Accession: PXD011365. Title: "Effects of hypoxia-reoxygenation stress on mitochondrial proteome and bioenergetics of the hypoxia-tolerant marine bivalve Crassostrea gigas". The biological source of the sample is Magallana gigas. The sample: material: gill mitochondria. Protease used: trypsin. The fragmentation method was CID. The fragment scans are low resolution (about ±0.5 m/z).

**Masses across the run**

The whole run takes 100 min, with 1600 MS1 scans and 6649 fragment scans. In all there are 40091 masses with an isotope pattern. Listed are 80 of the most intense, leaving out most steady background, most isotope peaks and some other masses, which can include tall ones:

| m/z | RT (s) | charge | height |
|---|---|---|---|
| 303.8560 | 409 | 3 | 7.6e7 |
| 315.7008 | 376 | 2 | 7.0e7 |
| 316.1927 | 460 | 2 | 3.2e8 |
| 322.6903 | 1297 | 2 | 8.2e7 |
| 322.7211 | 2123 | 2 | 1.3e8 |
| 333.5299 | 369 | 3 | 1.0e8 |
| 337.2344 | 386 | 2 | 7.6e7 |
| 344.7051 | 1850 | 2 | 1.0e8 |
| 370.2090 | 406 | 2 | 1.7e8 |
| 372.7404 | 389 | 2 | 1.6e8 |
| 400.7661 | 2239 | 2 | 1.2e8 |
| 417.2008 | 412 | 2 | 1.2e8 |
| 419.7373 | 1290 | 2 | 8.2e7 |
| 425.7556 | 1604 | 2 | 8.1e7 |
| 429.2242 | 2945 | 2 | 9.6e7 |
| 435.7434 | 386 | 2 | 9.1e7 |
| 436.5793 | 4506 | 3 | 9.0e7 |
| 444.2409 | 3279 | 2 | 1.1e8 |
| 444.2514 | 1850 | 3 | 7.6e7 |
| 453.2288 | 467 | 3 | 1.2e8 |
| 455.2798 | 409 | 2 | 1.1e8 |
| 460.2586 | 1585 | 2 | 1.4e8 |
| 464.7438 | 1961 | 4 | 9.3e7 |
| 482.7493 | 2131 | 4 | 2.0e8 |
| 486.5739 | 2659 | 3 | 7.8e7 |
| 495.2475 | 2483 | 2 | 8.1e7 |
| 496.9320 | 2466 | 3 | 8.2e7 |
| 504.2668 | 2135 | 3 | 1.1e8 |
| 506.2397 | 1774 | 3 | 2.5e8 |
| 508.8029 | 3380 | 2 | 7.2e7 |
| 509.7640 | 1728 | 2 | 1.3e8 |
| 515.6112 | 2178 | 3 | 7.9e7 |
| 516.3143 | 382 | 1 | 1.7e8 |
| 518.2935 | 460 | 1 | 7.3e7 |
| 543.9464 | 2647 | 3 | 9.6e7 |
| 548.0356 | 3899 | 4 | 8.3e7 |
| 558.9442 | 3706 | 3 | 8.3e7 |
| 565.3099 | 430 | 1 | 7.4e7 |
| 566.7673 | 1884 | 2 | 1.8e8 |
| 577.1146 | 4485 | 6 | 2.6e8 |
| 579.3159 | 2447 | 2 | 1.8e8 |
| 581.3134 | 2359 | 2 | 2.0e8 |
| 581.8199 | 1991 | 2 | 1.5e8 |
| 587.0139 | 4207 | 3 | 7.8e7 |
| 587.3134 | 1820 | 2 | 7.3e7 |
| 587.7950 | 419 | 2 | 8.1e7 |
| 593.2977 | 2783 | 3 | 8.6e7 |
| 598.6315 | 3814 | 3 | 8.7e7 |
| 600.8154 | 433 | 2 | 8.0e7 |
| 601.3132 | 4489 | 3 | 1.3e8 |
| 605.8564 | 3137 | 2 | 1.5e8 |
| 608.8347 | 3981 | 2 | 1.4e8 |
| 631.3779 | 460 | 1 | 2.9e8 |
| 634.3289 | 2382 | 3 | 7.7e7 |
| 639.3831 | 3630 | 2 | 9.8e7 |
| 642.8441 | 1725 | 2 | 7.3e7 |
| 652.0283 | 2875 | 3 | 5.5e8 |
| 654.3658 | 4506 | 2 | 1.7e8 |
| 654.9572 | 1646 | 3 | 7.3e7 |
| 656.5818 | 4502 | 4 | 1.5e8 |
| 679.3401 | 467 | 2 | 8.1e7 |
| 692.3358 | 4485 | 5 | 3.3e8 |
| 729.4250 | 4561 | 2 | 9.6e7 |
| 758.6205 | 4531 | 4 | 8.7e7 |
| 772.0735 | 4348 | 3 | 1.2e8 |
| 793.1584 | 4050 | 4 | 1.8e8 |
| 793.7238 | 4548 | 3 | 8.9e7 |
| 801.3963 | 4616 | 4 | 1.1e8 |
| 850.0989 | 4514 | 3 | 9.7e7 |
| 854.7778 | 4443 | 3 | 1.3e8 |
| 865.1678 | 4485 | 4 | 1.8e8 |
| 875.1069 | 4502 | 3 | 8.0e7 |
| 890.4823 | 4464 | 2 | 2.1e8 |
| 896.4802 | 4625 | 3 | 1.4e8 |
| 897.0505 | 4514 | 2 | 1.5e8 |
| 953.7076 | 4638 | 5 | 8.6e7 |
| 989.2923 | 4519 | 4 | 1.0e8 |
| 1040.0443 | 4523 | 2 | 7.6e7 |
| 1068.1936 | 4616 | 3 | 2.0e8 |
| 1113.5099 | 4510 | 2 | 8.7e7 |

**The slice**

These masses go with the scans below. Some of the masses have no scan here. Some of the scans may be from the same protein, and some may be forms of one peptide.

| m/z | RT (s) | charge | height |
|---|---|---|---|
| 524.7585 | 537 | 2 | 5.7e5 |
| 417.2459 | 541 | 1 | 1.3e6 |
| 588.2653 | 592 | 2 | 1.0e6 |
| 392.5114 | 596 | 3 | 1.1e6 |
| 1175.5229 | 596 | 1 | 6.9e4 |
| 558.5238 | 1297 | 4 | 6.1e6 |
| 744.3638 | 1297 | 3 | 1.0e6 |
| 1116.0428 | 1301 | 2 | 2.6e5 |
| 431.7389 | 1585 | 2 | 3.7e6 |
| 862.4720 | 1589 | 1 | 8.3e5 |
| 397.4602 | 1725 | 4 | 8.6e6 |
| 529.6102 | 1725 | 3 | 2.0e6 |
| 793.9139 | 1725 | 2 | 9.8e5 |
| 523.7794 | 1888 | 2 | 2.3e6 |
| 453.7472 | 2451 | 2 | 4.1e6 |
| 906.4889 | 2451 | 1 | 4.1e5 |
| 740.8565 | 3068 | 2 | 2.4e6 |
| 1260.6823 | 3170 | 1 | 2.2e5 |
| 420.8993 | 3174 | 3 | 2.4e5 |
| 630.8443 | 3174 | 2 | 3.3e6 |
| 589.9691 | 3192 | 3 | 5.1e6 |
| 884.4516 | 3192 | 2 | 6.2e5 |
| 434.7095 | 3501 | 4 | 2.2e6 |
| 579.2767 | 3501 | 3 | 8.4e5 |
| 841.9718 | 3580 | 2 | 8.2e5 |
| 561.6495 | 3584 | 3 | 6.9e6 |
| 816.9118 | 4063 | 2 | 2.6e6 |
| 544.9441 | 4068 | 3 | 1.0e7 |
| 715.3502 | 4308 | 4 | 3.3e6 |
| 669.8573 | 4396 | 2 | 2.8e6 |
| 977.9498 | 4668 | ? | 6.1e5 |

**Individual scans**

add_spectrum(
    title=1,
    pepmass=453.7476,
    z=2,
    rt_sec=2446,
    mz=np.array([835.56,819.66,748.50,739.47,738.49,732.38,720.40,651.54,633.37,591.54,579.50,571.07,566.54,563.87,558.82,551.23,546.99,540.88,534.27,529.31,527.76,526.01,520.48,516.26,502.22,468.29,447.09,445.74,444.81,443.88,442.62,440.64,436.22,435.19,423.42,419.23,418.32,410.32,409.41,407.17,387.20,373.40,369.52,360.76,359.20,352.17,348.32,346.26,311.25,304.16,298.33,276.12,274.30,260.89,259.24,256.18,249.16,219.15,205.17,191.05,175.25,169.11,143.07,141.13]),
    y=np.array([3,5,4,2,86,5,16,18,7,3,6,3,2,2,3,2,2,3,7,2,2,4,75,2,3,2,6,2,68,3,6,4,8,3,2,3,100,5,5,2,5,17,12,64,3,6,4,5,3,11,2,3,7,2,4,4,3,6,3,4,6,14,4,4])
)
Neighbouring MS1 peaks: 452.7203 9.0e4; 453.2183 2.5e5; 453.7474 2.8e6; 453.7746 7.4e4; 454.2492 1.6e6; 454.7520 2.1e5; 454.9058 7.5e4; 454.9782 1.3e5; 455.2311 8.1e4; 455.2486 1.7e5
Ranking:
* APSMFVVR 99%
Ion assignments: 175.25 y1+ +R | 274.30 y2+ +V | 373.40 y3+ +V | 520.48 y4+ +F | 651.54 y5+ +M | 738.49 y6+ +S | 835.56 y7+ +P | 418.32 y7++ | 169.11 b2+ +AP | 387.20 b4+ +SM | 534.27 b5+ +F | 633.37 b6+ +V | 732.38 b7+ +V | 720.40 y6-H2O+ | 360.76 y6-H2O++ | 516.26 b5-H2O+ | 141.13 a2+ | 369.52 y6++ or b4-H2O+ | 444.81 p-H2O++ | 739.47 y6+ isotope

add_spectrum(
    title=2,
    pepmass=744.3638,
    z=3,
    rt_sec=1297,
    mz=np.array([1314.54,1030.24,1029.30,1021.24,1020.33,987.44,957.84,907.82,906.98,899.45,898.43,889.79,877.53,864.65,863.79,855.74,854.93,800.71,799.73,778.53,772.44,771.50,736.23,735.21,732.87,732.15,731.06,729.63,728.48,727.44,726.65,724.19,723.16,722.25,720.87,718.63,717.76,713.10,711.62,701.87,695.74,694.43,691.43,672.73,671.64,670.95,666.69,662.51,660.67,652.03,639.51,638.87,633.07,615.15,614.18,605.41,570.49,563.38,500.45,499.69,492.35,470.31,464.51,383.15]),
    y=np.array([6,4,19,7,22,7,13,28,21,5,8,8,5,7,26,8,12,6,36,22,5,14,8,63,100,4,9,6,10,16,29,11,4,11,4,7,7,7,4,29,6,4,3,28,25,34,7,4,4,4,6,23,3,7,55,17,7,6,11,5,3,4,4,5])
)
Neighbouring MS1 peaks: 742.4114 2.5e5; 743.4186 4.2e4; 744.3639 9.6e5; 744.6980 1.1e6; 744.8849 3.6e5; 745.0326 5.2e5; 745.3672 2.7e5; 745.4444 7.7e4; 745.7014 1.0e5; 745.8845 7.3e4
Ranking:
* ESTTSQEKNPMARPSVSPER 99%
Ion assignments: 771.50 y7+ | 614.18 y11++ | 670.95 y12++ +N | 735.21 y13++ +K | 799.73 y14++ +E | 957.84 y17++ +TSQ | 638.87 y17+++ | 672.73 y18+++ +T | 731.06 b13++ | 1029.30 b19++ | 383.15 y3-H2O+ | 470.31 y4-H2O+ | 987.44 b9-H2O+ | 722.25 b13-H2O++ or b13-NH3++ | 854.93 y15-NH3++ or y15-H2O++ | 863.79 y15++ or b16-H2O++ | 906.98 y16++ or b17-H2O++ | 1020.33 b19-H2O++ or b19-NH3++ | 772.44 y7+ isotope

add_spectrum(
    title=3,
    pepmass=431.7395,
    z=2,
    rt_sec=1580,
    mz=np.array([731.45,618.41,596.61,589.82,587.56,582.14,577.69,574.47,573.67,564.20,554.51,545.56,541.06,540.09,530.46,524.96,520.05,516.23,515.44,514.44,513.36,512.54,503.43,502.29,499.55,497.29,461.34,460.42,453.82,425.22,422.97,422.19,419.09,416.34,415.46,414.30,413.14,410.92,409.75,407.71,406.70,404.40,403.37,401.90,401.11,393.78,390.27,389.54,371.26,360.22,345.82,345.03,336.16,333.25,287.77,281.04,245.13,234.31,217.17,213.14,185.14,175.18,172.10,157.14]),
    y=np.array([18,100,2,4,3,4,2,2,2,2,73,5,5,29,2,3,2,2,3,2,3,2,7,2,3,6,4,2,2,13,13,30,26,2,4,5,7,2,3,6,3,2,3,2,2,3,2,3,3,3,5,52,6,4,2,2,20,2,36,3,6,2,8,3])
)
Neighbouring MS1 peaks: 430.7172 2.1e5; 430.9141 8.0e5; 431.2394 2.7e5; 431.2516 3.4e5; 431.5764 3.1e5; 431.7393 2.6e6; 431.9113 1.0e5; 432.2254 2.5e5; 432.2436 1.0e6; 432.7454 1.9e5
Ranking:
* MIDAVVSK 95%
Ion assignments: 234.31 y2+ +SK | 333.25 y3+ +V | 503.43 y5+ +AV | 618.41 y6+ +D | 731.45 y7+ +I | 245.13 b2+ +MI | 360.22 b3+ +D | 413.14 b4-H2O+ | 217.17 a2+

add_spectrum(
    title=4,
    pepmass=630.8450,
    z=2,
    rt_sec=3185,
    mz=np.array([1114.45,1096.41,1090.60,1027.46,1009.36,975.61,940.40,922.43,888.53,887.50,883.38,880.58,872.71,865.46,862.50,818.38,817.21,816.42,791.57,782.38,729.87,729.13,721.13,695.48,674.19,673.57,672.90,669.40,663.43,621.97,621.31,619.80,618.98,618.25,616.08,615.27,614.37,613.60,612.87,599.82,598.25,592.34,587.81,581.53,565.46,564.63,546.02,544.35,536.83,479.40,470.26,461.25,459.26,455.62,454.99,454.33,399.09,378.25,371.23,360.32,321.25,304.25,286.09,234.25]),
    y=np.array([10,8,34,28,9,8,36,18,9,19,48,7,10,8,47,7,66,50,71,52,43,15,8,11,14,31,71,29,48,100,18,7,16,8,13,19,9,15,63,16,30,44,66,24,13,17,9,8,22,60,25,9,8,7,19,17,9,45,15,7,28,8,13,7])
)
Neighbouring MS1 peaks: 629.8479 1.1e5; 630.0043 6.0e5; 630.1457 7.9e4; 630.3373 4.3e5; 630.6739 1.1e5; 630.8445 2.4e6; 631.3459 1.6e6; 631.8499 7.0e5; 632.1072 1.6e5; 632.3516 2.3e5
Ranking:
* AVDLAQALTGSSK 99%
Ion assignments: 234.25 y2+ +SK | 321.25 y3+ +S | 378.25 y4+ +G | 479.40 y5+ +T | 592.34 y6+ +L | 663.43 y7+ +A | 791.57 y8+ +Q | 862.50 y9+ +A | 975.61 y10+ +L | 1090.60 y11+ +D | 546.02 y11++ | 286.09 b3+ +AVD | 470.26 b5+ +LA | 598.25 b6+ +Q | 669.40 b7+ +A | 782.38 b8+ +L | 883.38 b9+ +T | 940.40 b10+ +G | 1027.46 b11+ +S | 1114.45 b12+ +S | 304.25 y3-NH3+ | 360.32 y4-H2O+ | 461.25 y5-H2O+ | 865.46 b9-H2O+ | 922.43 b10-H2O+ | 371.23 a4+ | 621.97 p-H2O++

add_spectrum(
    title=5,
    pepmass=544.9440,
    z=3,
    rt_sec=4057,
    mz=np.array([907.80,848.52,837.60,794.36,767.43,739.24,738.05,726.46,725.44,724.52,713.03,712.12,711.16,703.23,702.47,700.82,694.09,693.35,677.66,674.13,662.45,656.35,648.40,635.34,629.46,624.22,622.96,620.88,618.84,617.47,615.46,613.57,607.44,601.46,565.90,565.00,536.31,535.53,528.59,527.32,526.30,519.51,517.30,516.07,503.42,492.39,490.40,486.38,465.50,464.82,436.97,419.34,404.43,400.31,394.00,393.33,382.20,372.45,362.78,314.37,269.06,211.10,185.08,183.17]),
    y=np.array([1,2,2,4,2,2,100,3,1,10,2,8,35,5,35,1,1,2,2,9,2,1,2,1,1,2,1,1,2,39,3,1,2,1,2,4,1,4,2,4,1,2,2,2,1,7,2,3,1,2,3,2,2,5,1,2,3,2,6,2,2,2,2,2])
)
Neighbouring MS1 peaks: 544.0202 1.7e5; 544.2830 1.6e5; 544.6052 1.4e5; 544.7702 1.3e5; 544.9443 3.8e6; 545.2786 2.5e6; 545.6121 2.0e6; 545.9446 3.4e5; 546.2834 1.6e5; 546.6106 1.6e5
Ranking:
* SAAGLFDVSHMLQTR 99%
Ion assignments: 393.33 y6++ | 436.97 y7++ +S | 617.47 y10++ +FDV | 674.13 y11++ +L | 702.47 y12++ +G | 738.05 y13++ +A | 400.31 b5+ | 615.46 b12++ | 767.43 y6-H2O+ | 382.20 b5-H2O+

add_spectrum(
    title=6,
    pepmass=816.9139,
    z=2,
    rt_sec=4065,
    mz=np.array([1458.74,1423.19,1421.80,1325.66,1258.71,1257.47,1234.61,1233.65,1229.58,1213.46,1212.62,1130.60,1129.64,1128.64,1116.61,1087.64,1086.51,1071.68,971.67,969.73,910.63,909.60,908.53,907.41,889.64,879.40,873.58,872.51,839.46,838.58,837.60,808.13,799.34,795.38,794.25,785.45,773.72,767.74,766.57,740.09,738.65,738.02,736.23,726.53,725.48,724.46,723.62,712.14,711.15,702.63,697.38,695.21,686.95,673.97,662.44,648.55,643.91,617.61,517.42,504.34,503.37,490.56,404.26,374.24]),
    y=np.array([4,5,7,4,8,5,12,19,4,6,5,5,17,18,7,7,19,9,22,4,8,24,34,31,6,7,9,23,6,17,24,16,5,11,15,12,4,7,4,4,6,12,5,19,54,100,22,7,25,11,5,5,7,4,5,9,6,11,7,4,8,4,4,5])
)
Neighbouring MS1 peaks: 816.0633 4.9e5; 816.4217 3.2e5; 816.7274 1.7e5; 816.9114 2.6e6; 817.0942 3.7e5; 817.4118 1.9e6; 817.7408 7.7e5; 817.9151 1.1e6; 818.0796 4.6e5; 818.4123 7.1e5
Same neutral mass as scan 5, at another charge and at about the same time. Shared peaks include scan 5's y10++, y11++, y12++ and y13++.
Ranking:
* SAAGLFDVSHMLQTR 99%
Ion assignments: 404.26 y3+ +QTR | 517.42 y4+ +L | 648.55 y5+ +M | 785.45 y6+ +H | 872.51 y7+ +S | 971.67 y8+ +V | 1086.51 y9+ +D | 1233.65 y10+ +F | 617.61 y10++ | 673.97 y11++ +L | 702.63 y12++ +G | 738.02 y13++ +A | 662.44 b7+ | 1116.61 b11+ | 1229.58 b12+ +L | 1458.74 b14+ +QT | 808.13 p-H2O++ | 873.58 y7+ isotope | 1087.64 y9+ isotope | 1234.61 y10+ isotope

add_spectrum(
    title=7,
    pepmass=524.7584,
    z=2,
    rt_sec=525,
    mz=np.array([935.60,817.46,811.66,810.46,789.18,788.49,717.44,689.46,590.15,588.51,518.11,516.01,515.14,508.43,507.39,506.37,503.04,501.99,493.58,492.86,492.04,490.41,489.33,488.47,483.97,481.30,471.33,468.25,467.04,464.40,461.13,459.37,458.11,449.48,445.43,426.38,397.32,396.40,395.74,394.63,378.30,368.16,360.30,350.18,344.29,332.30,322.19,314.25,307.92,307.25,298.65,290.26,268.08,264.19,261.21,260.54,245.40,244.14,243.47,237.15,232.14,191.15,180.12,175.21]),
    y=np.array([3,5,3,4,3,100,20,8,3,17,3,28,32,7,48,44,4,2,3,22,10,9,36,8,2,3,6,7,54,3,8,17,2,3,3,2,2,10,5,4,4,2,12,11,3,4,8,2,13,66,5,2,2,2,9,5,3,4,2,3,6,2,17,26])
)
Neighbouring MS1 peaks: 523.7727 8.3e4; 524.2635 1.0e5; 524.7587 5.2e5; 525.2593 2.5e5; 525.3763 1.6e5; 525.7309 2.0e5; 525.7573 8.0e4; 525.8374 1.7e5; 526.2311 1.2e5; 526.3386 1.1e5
Ranking:
* LM(+15.99)AEEVQGR 99%
Ion assignments: 175.21 y1+ +R | 232.14 y2+ +G | 360.30 y3+ +Q | 459.37 y4+ +V | 588.51 y5+ +E | 717.44 y6+ +E | 788.49 y7+ +A | 935.60 y8+ +M(+15.99) | 261.21 b2+ +LM(+15.99) | 332.30 b3+ +A | 689.46 b6+ +EEV | 817.46 b7+ +Q | 314.25 b3-H2O+

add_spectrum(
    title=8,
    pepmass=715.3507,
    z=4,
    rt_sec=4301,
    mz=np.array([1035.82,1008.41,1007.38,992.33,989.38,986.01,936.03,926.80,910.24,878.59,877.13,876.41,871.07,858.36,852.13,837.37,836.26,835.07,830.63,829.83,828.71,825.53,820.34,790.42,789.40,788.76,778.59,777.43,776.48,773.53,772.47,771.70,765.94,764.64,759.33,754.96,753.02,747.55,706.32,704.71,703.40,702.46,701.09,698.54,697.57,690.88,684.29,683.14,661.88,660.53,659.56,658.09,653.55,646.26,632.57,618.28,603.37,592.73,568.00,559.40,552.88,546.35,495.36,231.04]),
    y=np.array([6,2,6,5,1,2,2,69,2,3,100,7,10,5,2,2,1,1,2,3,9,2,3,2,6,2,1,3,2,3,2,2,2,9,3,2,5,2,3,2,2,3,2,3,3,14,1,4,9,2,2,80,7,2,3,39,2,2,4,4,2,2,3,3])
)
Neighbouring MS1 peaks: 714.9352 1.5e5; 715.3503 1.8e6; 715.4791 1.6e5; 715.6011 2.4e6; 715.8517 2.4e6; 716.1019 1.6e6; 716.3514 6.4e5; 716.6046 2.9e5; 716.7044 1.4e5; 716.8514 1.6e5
Ranking:
* MVPFAGWSMPVQYTEGISESHLHVR 99%
Ion assignments: 568.00 y10++ | 632.57 y11++ +E | 683.14 y12++ +T | 764.64 y13++ +Y | 828.71 y14++ +Q | 926.80 y16++ +PV | 618.28 y16+++ | 992.33 y17++ +M | 661.88 y17+++ | 1035.82 y18++ +S | 690.88 y18+++ | 231.04 b2+ +MV | 546.35 b5+ +PFA | 876.41 b8+ +GWS | 1007.38 b9+ +M | 871.07 y23-H2O+++ | 858.36 b8-H2O+ | 877.13 y23+++ or y7+ | 1008.41 b9+ isotope

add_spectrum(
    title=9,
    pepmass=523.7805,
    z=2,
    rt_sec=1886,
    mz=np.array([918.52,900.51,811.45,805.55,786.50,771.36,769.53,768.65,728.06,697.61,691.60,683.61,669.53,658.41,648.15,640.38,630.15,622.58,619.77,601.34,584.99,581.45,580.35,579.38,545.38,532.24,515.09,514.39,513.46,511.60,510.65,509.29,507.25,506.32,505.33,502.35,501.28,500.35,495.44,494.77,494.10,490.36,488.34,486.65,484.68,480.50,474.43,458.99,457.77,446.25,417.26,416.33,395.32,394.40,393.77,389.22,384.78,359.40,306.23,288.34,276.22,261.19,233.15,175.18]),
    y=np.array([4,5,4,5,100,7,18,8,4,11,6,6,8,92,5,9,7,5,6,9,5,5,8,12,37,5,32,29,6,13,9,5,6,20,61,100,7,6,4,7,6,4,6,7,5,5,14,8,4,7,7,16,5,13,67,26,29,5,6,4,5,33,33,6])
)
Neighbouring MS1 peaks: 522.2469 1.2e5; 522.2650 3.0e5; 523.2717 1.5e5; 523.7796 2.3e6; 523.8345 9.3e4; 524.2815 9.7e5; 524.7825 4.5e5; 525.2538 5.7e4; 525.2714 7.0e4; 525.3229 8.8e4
Ranking:
* FIQGVPEEK 99%
Ion assignments: 276.22 y2+ +EK | 502.35 y4+ +PE | 601.34 y5+ +V | 658.41 y6+ +G | 786.50 y7+ +Q | 393.77 y7++ | 261.19 b2+ +FI | 389.22 b3+ +Q | 446.25 b4+ +G | 545.38 b5+ +V | 900.51 b8+ +PEE | 640.38 y6-H2O+ | 384.78 y7-H2O++ | 233.15 a2+ | 515.09 p-H2O++

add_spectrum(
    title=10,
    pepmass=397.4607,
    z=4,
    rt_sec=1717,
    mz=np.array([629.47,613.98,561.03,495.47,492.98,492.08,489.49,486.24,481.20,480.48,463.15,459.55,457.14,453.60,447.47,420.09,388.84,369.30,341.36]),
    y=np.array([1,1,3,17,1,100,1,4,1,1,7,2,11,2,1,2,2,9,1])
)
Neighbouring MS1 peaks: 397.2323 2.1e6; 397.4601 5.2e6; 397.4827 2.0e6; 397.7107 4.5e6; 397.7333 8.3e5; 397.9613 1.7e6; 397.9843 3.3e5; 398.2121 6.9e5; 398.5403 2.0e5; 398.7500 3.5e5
Ranking:
* LSEHNIKFQEVDK 99%
Ion assignments: 561.03 y9++ | 420.09 y10+++ +H | 463.15 y11+++ +E | 492.08 y12+++ +S | 457.14 y11-H2O+++

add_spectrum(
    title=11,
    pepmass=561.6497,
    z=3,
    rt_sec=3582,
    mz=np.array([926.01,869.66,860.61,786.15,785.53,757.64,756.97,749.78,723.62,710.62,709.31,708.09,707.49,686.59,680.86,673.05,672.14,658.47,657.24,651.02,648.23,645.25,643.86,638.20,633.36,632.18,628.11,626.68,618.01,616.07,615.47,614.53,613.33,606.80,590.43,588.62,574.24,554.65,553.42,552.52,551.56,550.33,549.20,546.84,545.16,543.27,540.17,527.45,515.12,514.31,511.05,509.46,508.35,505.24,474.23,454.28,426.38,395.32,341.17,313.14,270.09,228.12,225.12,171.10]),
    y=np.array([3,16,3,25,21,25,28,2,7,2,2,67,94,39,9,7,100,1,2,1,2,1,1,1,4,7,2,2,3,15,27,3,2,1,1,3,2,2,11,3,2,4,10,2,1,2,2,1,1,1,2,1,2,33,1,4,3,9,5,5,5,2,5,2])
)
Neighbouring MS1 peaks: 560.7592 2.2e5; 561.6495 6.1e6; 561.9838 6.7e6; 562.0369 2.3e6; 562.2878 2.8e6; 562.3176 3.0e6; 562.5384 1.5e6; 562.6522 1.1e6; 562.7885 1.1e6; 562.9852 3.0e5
Ranking:
* LGVAIDPNEADKLLSK 90%
Ion assignments: 615.47 y11++ | 672.14 y12++ +I | 707.49 y13++ +A | 756.97 y14++ +V | 505.24 y14+++ | 785.53 y15++ +G | 171.10 b2+ +LG | 270.09 b3+ +V | 341.17 b4+ +A | 454.28 b5+ +I | 313.14 a4+ | 549.20 y10-H2O++ or y10-NH3++

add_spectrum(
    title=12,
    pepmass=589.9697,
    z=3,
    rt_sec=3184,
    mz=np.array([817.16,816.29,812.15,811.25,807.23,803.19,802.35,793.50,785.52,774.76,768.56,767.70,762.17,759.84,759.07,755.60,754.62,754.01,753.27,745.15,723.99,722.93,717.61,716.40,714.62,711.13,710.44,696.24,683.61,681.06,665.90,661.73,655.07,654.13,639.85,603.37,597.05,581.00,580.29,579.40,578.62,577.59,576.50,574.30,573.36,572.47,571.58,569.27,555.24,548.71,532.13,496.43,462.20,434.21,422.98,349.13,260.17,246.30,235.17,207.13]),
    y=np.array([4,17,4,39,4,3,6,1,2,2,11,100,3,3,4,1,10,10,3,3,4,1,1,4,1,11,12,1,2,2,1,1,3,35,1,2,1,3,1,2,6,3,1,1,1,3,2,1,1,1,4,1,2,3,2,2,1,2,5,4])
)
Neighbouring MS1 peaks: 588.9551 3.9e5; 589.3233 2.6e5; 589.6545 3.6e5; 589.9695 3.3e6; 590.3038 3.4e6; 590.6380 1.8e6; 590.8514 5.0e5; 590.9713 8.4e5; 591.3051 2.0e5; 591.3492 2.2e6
Ranking:
* FSNIDEAFKINNEVK 99%
Ion assignments: 603.37 y5+ | 716.40 y6+ +I | 654.13 y11++ | 710.44 y12++ +I | 767.70 y13++ +N | 235.17 b2+ +FS | 349.13 b3+ +N | 462.20 b4+ +I | 207.13 a2+ | 811.25 y14++ or b14++

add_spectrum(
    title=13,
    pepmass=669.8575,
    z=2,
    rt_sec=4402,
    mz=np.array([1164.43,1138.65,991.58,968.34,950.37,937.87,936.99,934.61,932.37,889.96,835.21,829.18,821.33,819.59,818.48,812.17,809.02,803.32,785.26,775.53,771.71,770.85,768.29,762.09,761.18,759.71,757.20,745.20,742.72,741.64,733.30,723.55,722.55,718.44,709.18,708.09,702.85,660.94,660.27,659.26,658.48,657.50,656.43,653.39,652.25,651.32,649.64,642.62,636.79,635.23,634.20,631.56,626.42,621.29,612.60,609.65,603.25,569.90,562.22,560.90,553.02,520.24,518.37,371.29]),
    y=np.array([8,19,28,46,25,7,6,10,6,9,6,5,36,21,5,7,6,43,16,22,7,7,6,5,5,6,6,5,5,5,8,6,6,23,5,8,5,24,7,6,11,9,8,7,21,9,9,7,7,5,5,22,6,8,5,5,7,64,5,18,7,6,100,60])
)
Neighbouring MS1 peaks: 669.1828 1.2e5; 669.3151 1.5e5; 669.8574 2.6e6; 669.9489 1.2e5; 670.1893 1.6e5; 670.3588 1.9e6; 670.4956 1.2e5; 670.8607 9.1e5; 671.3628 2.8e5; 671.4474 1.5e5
Ranking:
* SLFGDTSIFPVR 99%
Ion assignments: 371.29 y3+ +PVR | 518.37 y4+ +F | 631.56 y5+ +I | 718.44 y6+ +S | 819.59 y7+ +T | 934.61 y8+ +D | 991.58 y9+ +G | 1138.65 y10+ +F | 569.90 y10++ | 626.42 y11++ +L | 520.24 b5+ | 621.29 b6+ +T | 821.33 b8+ +SI | 968.34 b9+ +F | 560.90 y10-H2O++ | 603.25 b6-H2O+ | 803.32 b8-H2O+ | 950.37 b9-H2O+ | 660.94 p-H2O++

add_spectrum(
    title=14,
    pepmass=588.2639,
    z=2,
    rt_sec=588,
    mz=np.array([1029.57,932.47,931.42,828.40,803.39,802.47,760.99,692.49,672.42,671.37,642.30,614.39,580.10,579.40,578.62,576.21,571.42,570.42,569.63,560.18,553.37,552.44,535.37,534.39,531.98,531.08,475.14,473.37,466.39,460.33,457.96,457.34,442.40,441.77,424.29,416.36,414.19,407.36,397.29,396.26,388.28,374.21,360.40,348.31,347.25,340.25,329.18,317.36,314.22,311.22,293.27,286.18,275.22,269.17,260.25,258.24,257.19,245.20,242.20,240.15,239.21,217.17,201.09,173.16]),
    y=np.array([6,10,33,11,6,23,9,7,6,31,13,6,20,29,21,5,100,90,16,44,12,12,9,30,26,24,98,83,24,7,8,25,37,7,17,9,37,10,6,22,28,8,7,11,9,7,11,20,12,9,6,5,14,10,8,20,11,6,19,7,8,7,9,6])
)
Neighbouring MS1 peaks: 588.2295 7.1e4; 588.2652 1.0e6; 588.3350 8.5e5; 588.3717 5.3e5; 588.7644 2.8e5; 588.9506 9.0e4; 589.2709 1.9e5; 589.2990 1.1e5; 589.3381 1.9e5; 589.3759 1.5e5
Ranking:
* LMEMHGEGGSK 99%
Ion assignments: 348.31 y4+ | 239.21 y5++ +E | 534.39 y6+ +G | 671.37 y7+ +H | 802.47 y8+ +M | 931.42 y9+ +E | 466.39 y9++ | 531.98 y10++ +M | 245.20 b2+ +LM | 374.21 b3+ +E | 642.30 b5+ +MH | 828.40 b7+ +GE | 1029.57 b10+ +GGS | 460.33 y5-NH3+ | 614.39 a5+ | 579.40 p-H2O++ | 535.37 y6+ isotope | 672.42 y7+ isotope | 803.39 y8+ isotope | 932.47 y9+ isotope

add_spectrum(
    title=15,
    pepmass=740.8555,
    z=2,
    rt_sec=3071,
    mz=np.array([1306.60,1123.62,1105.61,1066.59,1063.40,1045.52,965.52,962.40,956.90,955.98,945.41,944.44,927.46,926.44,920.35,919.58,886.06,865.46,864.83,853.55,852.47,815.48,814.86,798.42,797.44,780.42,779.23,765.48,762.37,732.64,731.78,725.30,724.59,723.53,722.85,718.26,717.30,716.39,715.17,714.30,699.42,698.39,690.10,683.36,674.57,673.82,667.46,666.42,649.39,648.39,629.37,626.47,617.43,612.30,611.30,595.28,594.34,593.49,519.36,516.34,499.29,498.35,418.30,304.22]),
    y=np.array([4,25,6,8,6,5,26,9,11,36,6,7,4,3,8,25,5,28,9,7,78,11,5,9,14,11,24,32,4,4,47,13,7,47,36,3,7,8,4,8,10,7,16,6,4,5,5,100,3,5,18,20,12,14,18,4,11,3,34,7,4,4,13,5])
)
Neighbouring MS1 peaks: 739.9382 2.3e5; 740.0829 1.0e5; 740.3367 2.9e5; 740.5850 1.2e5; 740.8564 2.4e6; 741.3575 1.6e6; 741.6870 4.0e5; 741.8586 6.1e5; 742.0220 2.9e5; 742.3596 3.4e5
Ranking:
* DNQGTLSVFTNER 99%
Ion assignments: 304.22 y2+ +ER | 418.30 y3+ +N | 519.36 y4+ +T | 666.42 y5+ +F | 765.48 y6+ +V | 852.47 y7+ +S | 965.52 y8+ +L | 1066.59 y9+ +T | 1123.62 y10+ +G | 626.47 y11++ +Q | 683.36 y12++ +N | 516.34 b5+ | 629.37 b6+ +L | 716.39 b7+ +S | 815.48 b8+ +V | 962.40 b9+ +F | 1306.60 b12+ +TNE | 648.39 y5-H2O+ | 1105.61 y10-H2O+ | 617.43 y11-H2O++ | 498.35 b5-H2O+ | 499.29 b5-NH3+ | 611.30 b6-H2O+ | 698.39 b7-H2O+ | 699.42 b7-NH3+ | 797.44 b8-H2O+ | 944.44 b9-H2O+ | 1045.52 b10-H2O+ | 731.78 p-H2O++ | 667.46 y5+ isotope | 853.55 y7+ isotope

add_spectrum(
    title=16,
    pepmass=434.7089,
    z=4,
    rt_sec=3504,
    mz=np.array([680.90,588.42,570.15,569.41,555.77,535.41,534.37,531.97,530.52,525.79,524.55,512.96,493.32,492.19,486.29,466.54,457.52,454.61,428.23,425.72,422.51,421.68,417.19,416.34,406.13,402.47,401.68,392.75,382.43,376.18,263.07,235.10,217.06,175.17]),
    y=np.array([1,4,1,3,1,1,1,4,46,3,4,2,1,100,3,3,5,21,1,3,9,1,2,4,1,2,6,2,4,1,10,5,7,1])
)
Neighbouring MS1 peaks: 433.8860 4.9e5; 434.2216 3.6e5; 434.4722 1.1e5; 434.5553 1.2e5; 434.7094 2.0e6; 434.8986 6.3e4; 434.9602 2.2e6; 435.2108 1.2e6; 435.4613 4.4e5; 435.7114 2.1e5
Ranking:
* FDIGKLMEMHGEGGSK 99%
Ion assignments: 466.54 y9++ | 531.97 y10++ +M | 588.42 y11++ +L | 454.61 y13+++ +GK | 492.19 y14+++ +I | 530.52 y15+++ +D | 263.07 b2+ +FD | 235.10 a2+

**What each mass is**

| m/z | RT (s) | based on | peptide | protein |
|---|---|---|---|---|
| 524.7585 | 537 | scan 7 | LM(+15.99)AEEVQGR | Small ribosomal subunit protein eS1 (A0A8W8MQ51) |
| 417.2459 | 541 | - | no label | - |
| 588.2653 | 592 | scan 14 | LMEMHGEGGSK | Small ribosomal subunit protein eS1 (A0A8W8MQ51) |
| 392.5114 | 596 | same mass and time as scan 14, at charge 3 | LMEMHGEGGSK | Small ribosomal subunit protein eS1 (A0A8W8MQ51) |
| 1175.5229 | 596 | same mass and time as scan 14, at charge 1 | LMEMHGEGGSK | Small ribosomal subunit protein eS1 (A0A8W8MQ51) |
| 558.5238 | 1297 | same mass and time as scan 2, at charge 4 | ESTTSQEKNPMARPSVSPER | NADH dehydrogenase [ubiquinone] iron-sulfur protein 3, mitochondrial (A0A8W8JWT7) |
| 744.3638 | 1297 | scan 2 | ESTTSQEKNPMARPSVSPER | NADH dehydrogenase [ubiquinone] iron-sulfur protein 3, mitochondrial (A0A8W8JWT7) |
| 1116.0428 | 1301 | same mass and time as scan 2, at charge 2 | ESTTSQEKNPMARPSVSPER | NADH dehydrogenase [ubiquinone] iron-sulfur protein 3, mitochondrial (A0A8W8JWT7) |
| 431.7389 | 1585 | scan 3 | MIDAVVSK | Aminomethyltransferase (A0A8W8M088) |
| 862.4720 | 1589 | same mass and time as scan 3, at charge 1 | MIDAVVSK | Aminomethyltransferase (A0A8W8M088) |
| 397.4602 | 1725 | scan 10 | LSEHNIKFQEVDK | Saccharopine dehydrogenase NADP binding domain-containing protein (A0A8W8IFC2) |
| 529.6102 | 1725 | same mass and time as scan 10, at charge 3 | LSEHNIKFQEVDK | Saccharopine dehydrogenase NADP binding domain-containing protein (A0A8W8IFC2) |
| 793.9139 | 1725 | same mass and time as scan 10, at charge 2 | LSEHNIKFQEVDK | Saccharopine dehydrogenase NADP binding domain-containing protein (A0A8W8IFC2) |
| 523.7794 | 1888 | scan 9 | FIQGVPEEK | FAD dependent oxidoreductase domain-containing protein (A0A8W8KB29) |
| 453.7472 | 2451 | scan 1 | APSMFVVR | Small ribosomal subunit protein eS1 (A0A8W8MQ51) |
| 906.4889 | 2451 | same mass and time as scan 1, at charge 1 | APSMFVVR | Small ribosomal subunit protein eS1 (A0A8W8MQ51) |
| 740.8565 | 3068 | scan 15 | DNQGTLSVFTNER | Aminomethyltransferase (A0A8W8M088) |
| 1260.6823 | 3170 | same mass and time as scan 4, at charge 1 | AVDLAQALTGSSK | Aminomethyltransferase (A0A8W8M088) |
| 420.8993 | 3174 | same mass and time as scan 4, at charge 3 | AVDLAQALTGSSK | Aminomethyltransferase (A0A8W8M088) |
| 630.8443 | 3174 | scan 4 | AVDLAQALTGSSK | Aminomethyltransferase (A0A8W8M088) |
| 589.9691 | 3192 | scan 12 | FSNIDEAFKINNEVK | aldehyde dehydrogenase (NAD(+)) (K1RNB6) |
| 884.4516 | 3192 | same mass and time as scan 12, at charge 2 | FSNIDEAFKINNEVK | aldehyde dehydrogenase (NAD(+)) (K1RNB6) |
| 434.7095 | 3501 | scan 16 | FDIGKLMEMHGEGGSK | Small ribosomal subunit protein eS1 (A0A8W8MQ51) |
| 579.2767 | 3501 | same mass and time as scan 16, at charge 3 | FDIGKLMEMHGEGGSK | Small ribosomal subunit protein eS1 (A0A8W8MQ51) |
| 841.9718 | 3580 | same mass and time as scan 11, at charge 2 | LGVAIDPNEADKLLSK | Calcium-binding mitochondrial carrier protein SCaMC-2 (K1QR48) |
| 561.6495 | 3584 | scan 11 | LGVAIDPNEADKLLSK | Calcium-binding mitochondrial carrier protein SCaMC-2 (K1QR48) |
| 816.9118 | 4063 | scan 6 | SAAGLFDVSHMLQTR | Aminomethyltransferase (A0A8W8M088) |
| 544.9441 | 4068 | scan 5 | SAAGLFDVSHMLQTR | Aminomethyltransferase (A0A8W8M088) |
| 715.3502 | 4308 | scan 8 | MVPFAGWSMPVQYTEGISESHLHVR | Aminomethyltransferase (A0A8W8M088) |
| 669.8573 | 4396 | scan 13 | SLFGDTSIFPVR | FAD dependent oxidoreductase domain-containing protein (A0A8W8KB29) |
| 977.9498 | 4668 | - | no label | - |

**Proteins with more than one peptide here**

- Scans 1, 7, 14 and 16: 4 peptides of Small ribosomal subunit protein eS1 (A0A8W8MQ51, Magallana gigas). These scans cover residues 59-66, 110-118 and 247-262 of its 286 residues.
- Scans 3, 4, 5, 6, 8 and 15: 5 peptides of Aminomethyltransferase (A0A8W8M088, Magallana gigas). These scans cover residues 47-86, 109-121, 238-250 and 385-392 of its 404 residues.
- Scans 9 and 13: 2 peptides of FAD dependent oxidoreductase domain-containing protein (A0A8W8KB29, Magallana gigas). These scans cover residues 55-63 and 189-200 of its 359 residues.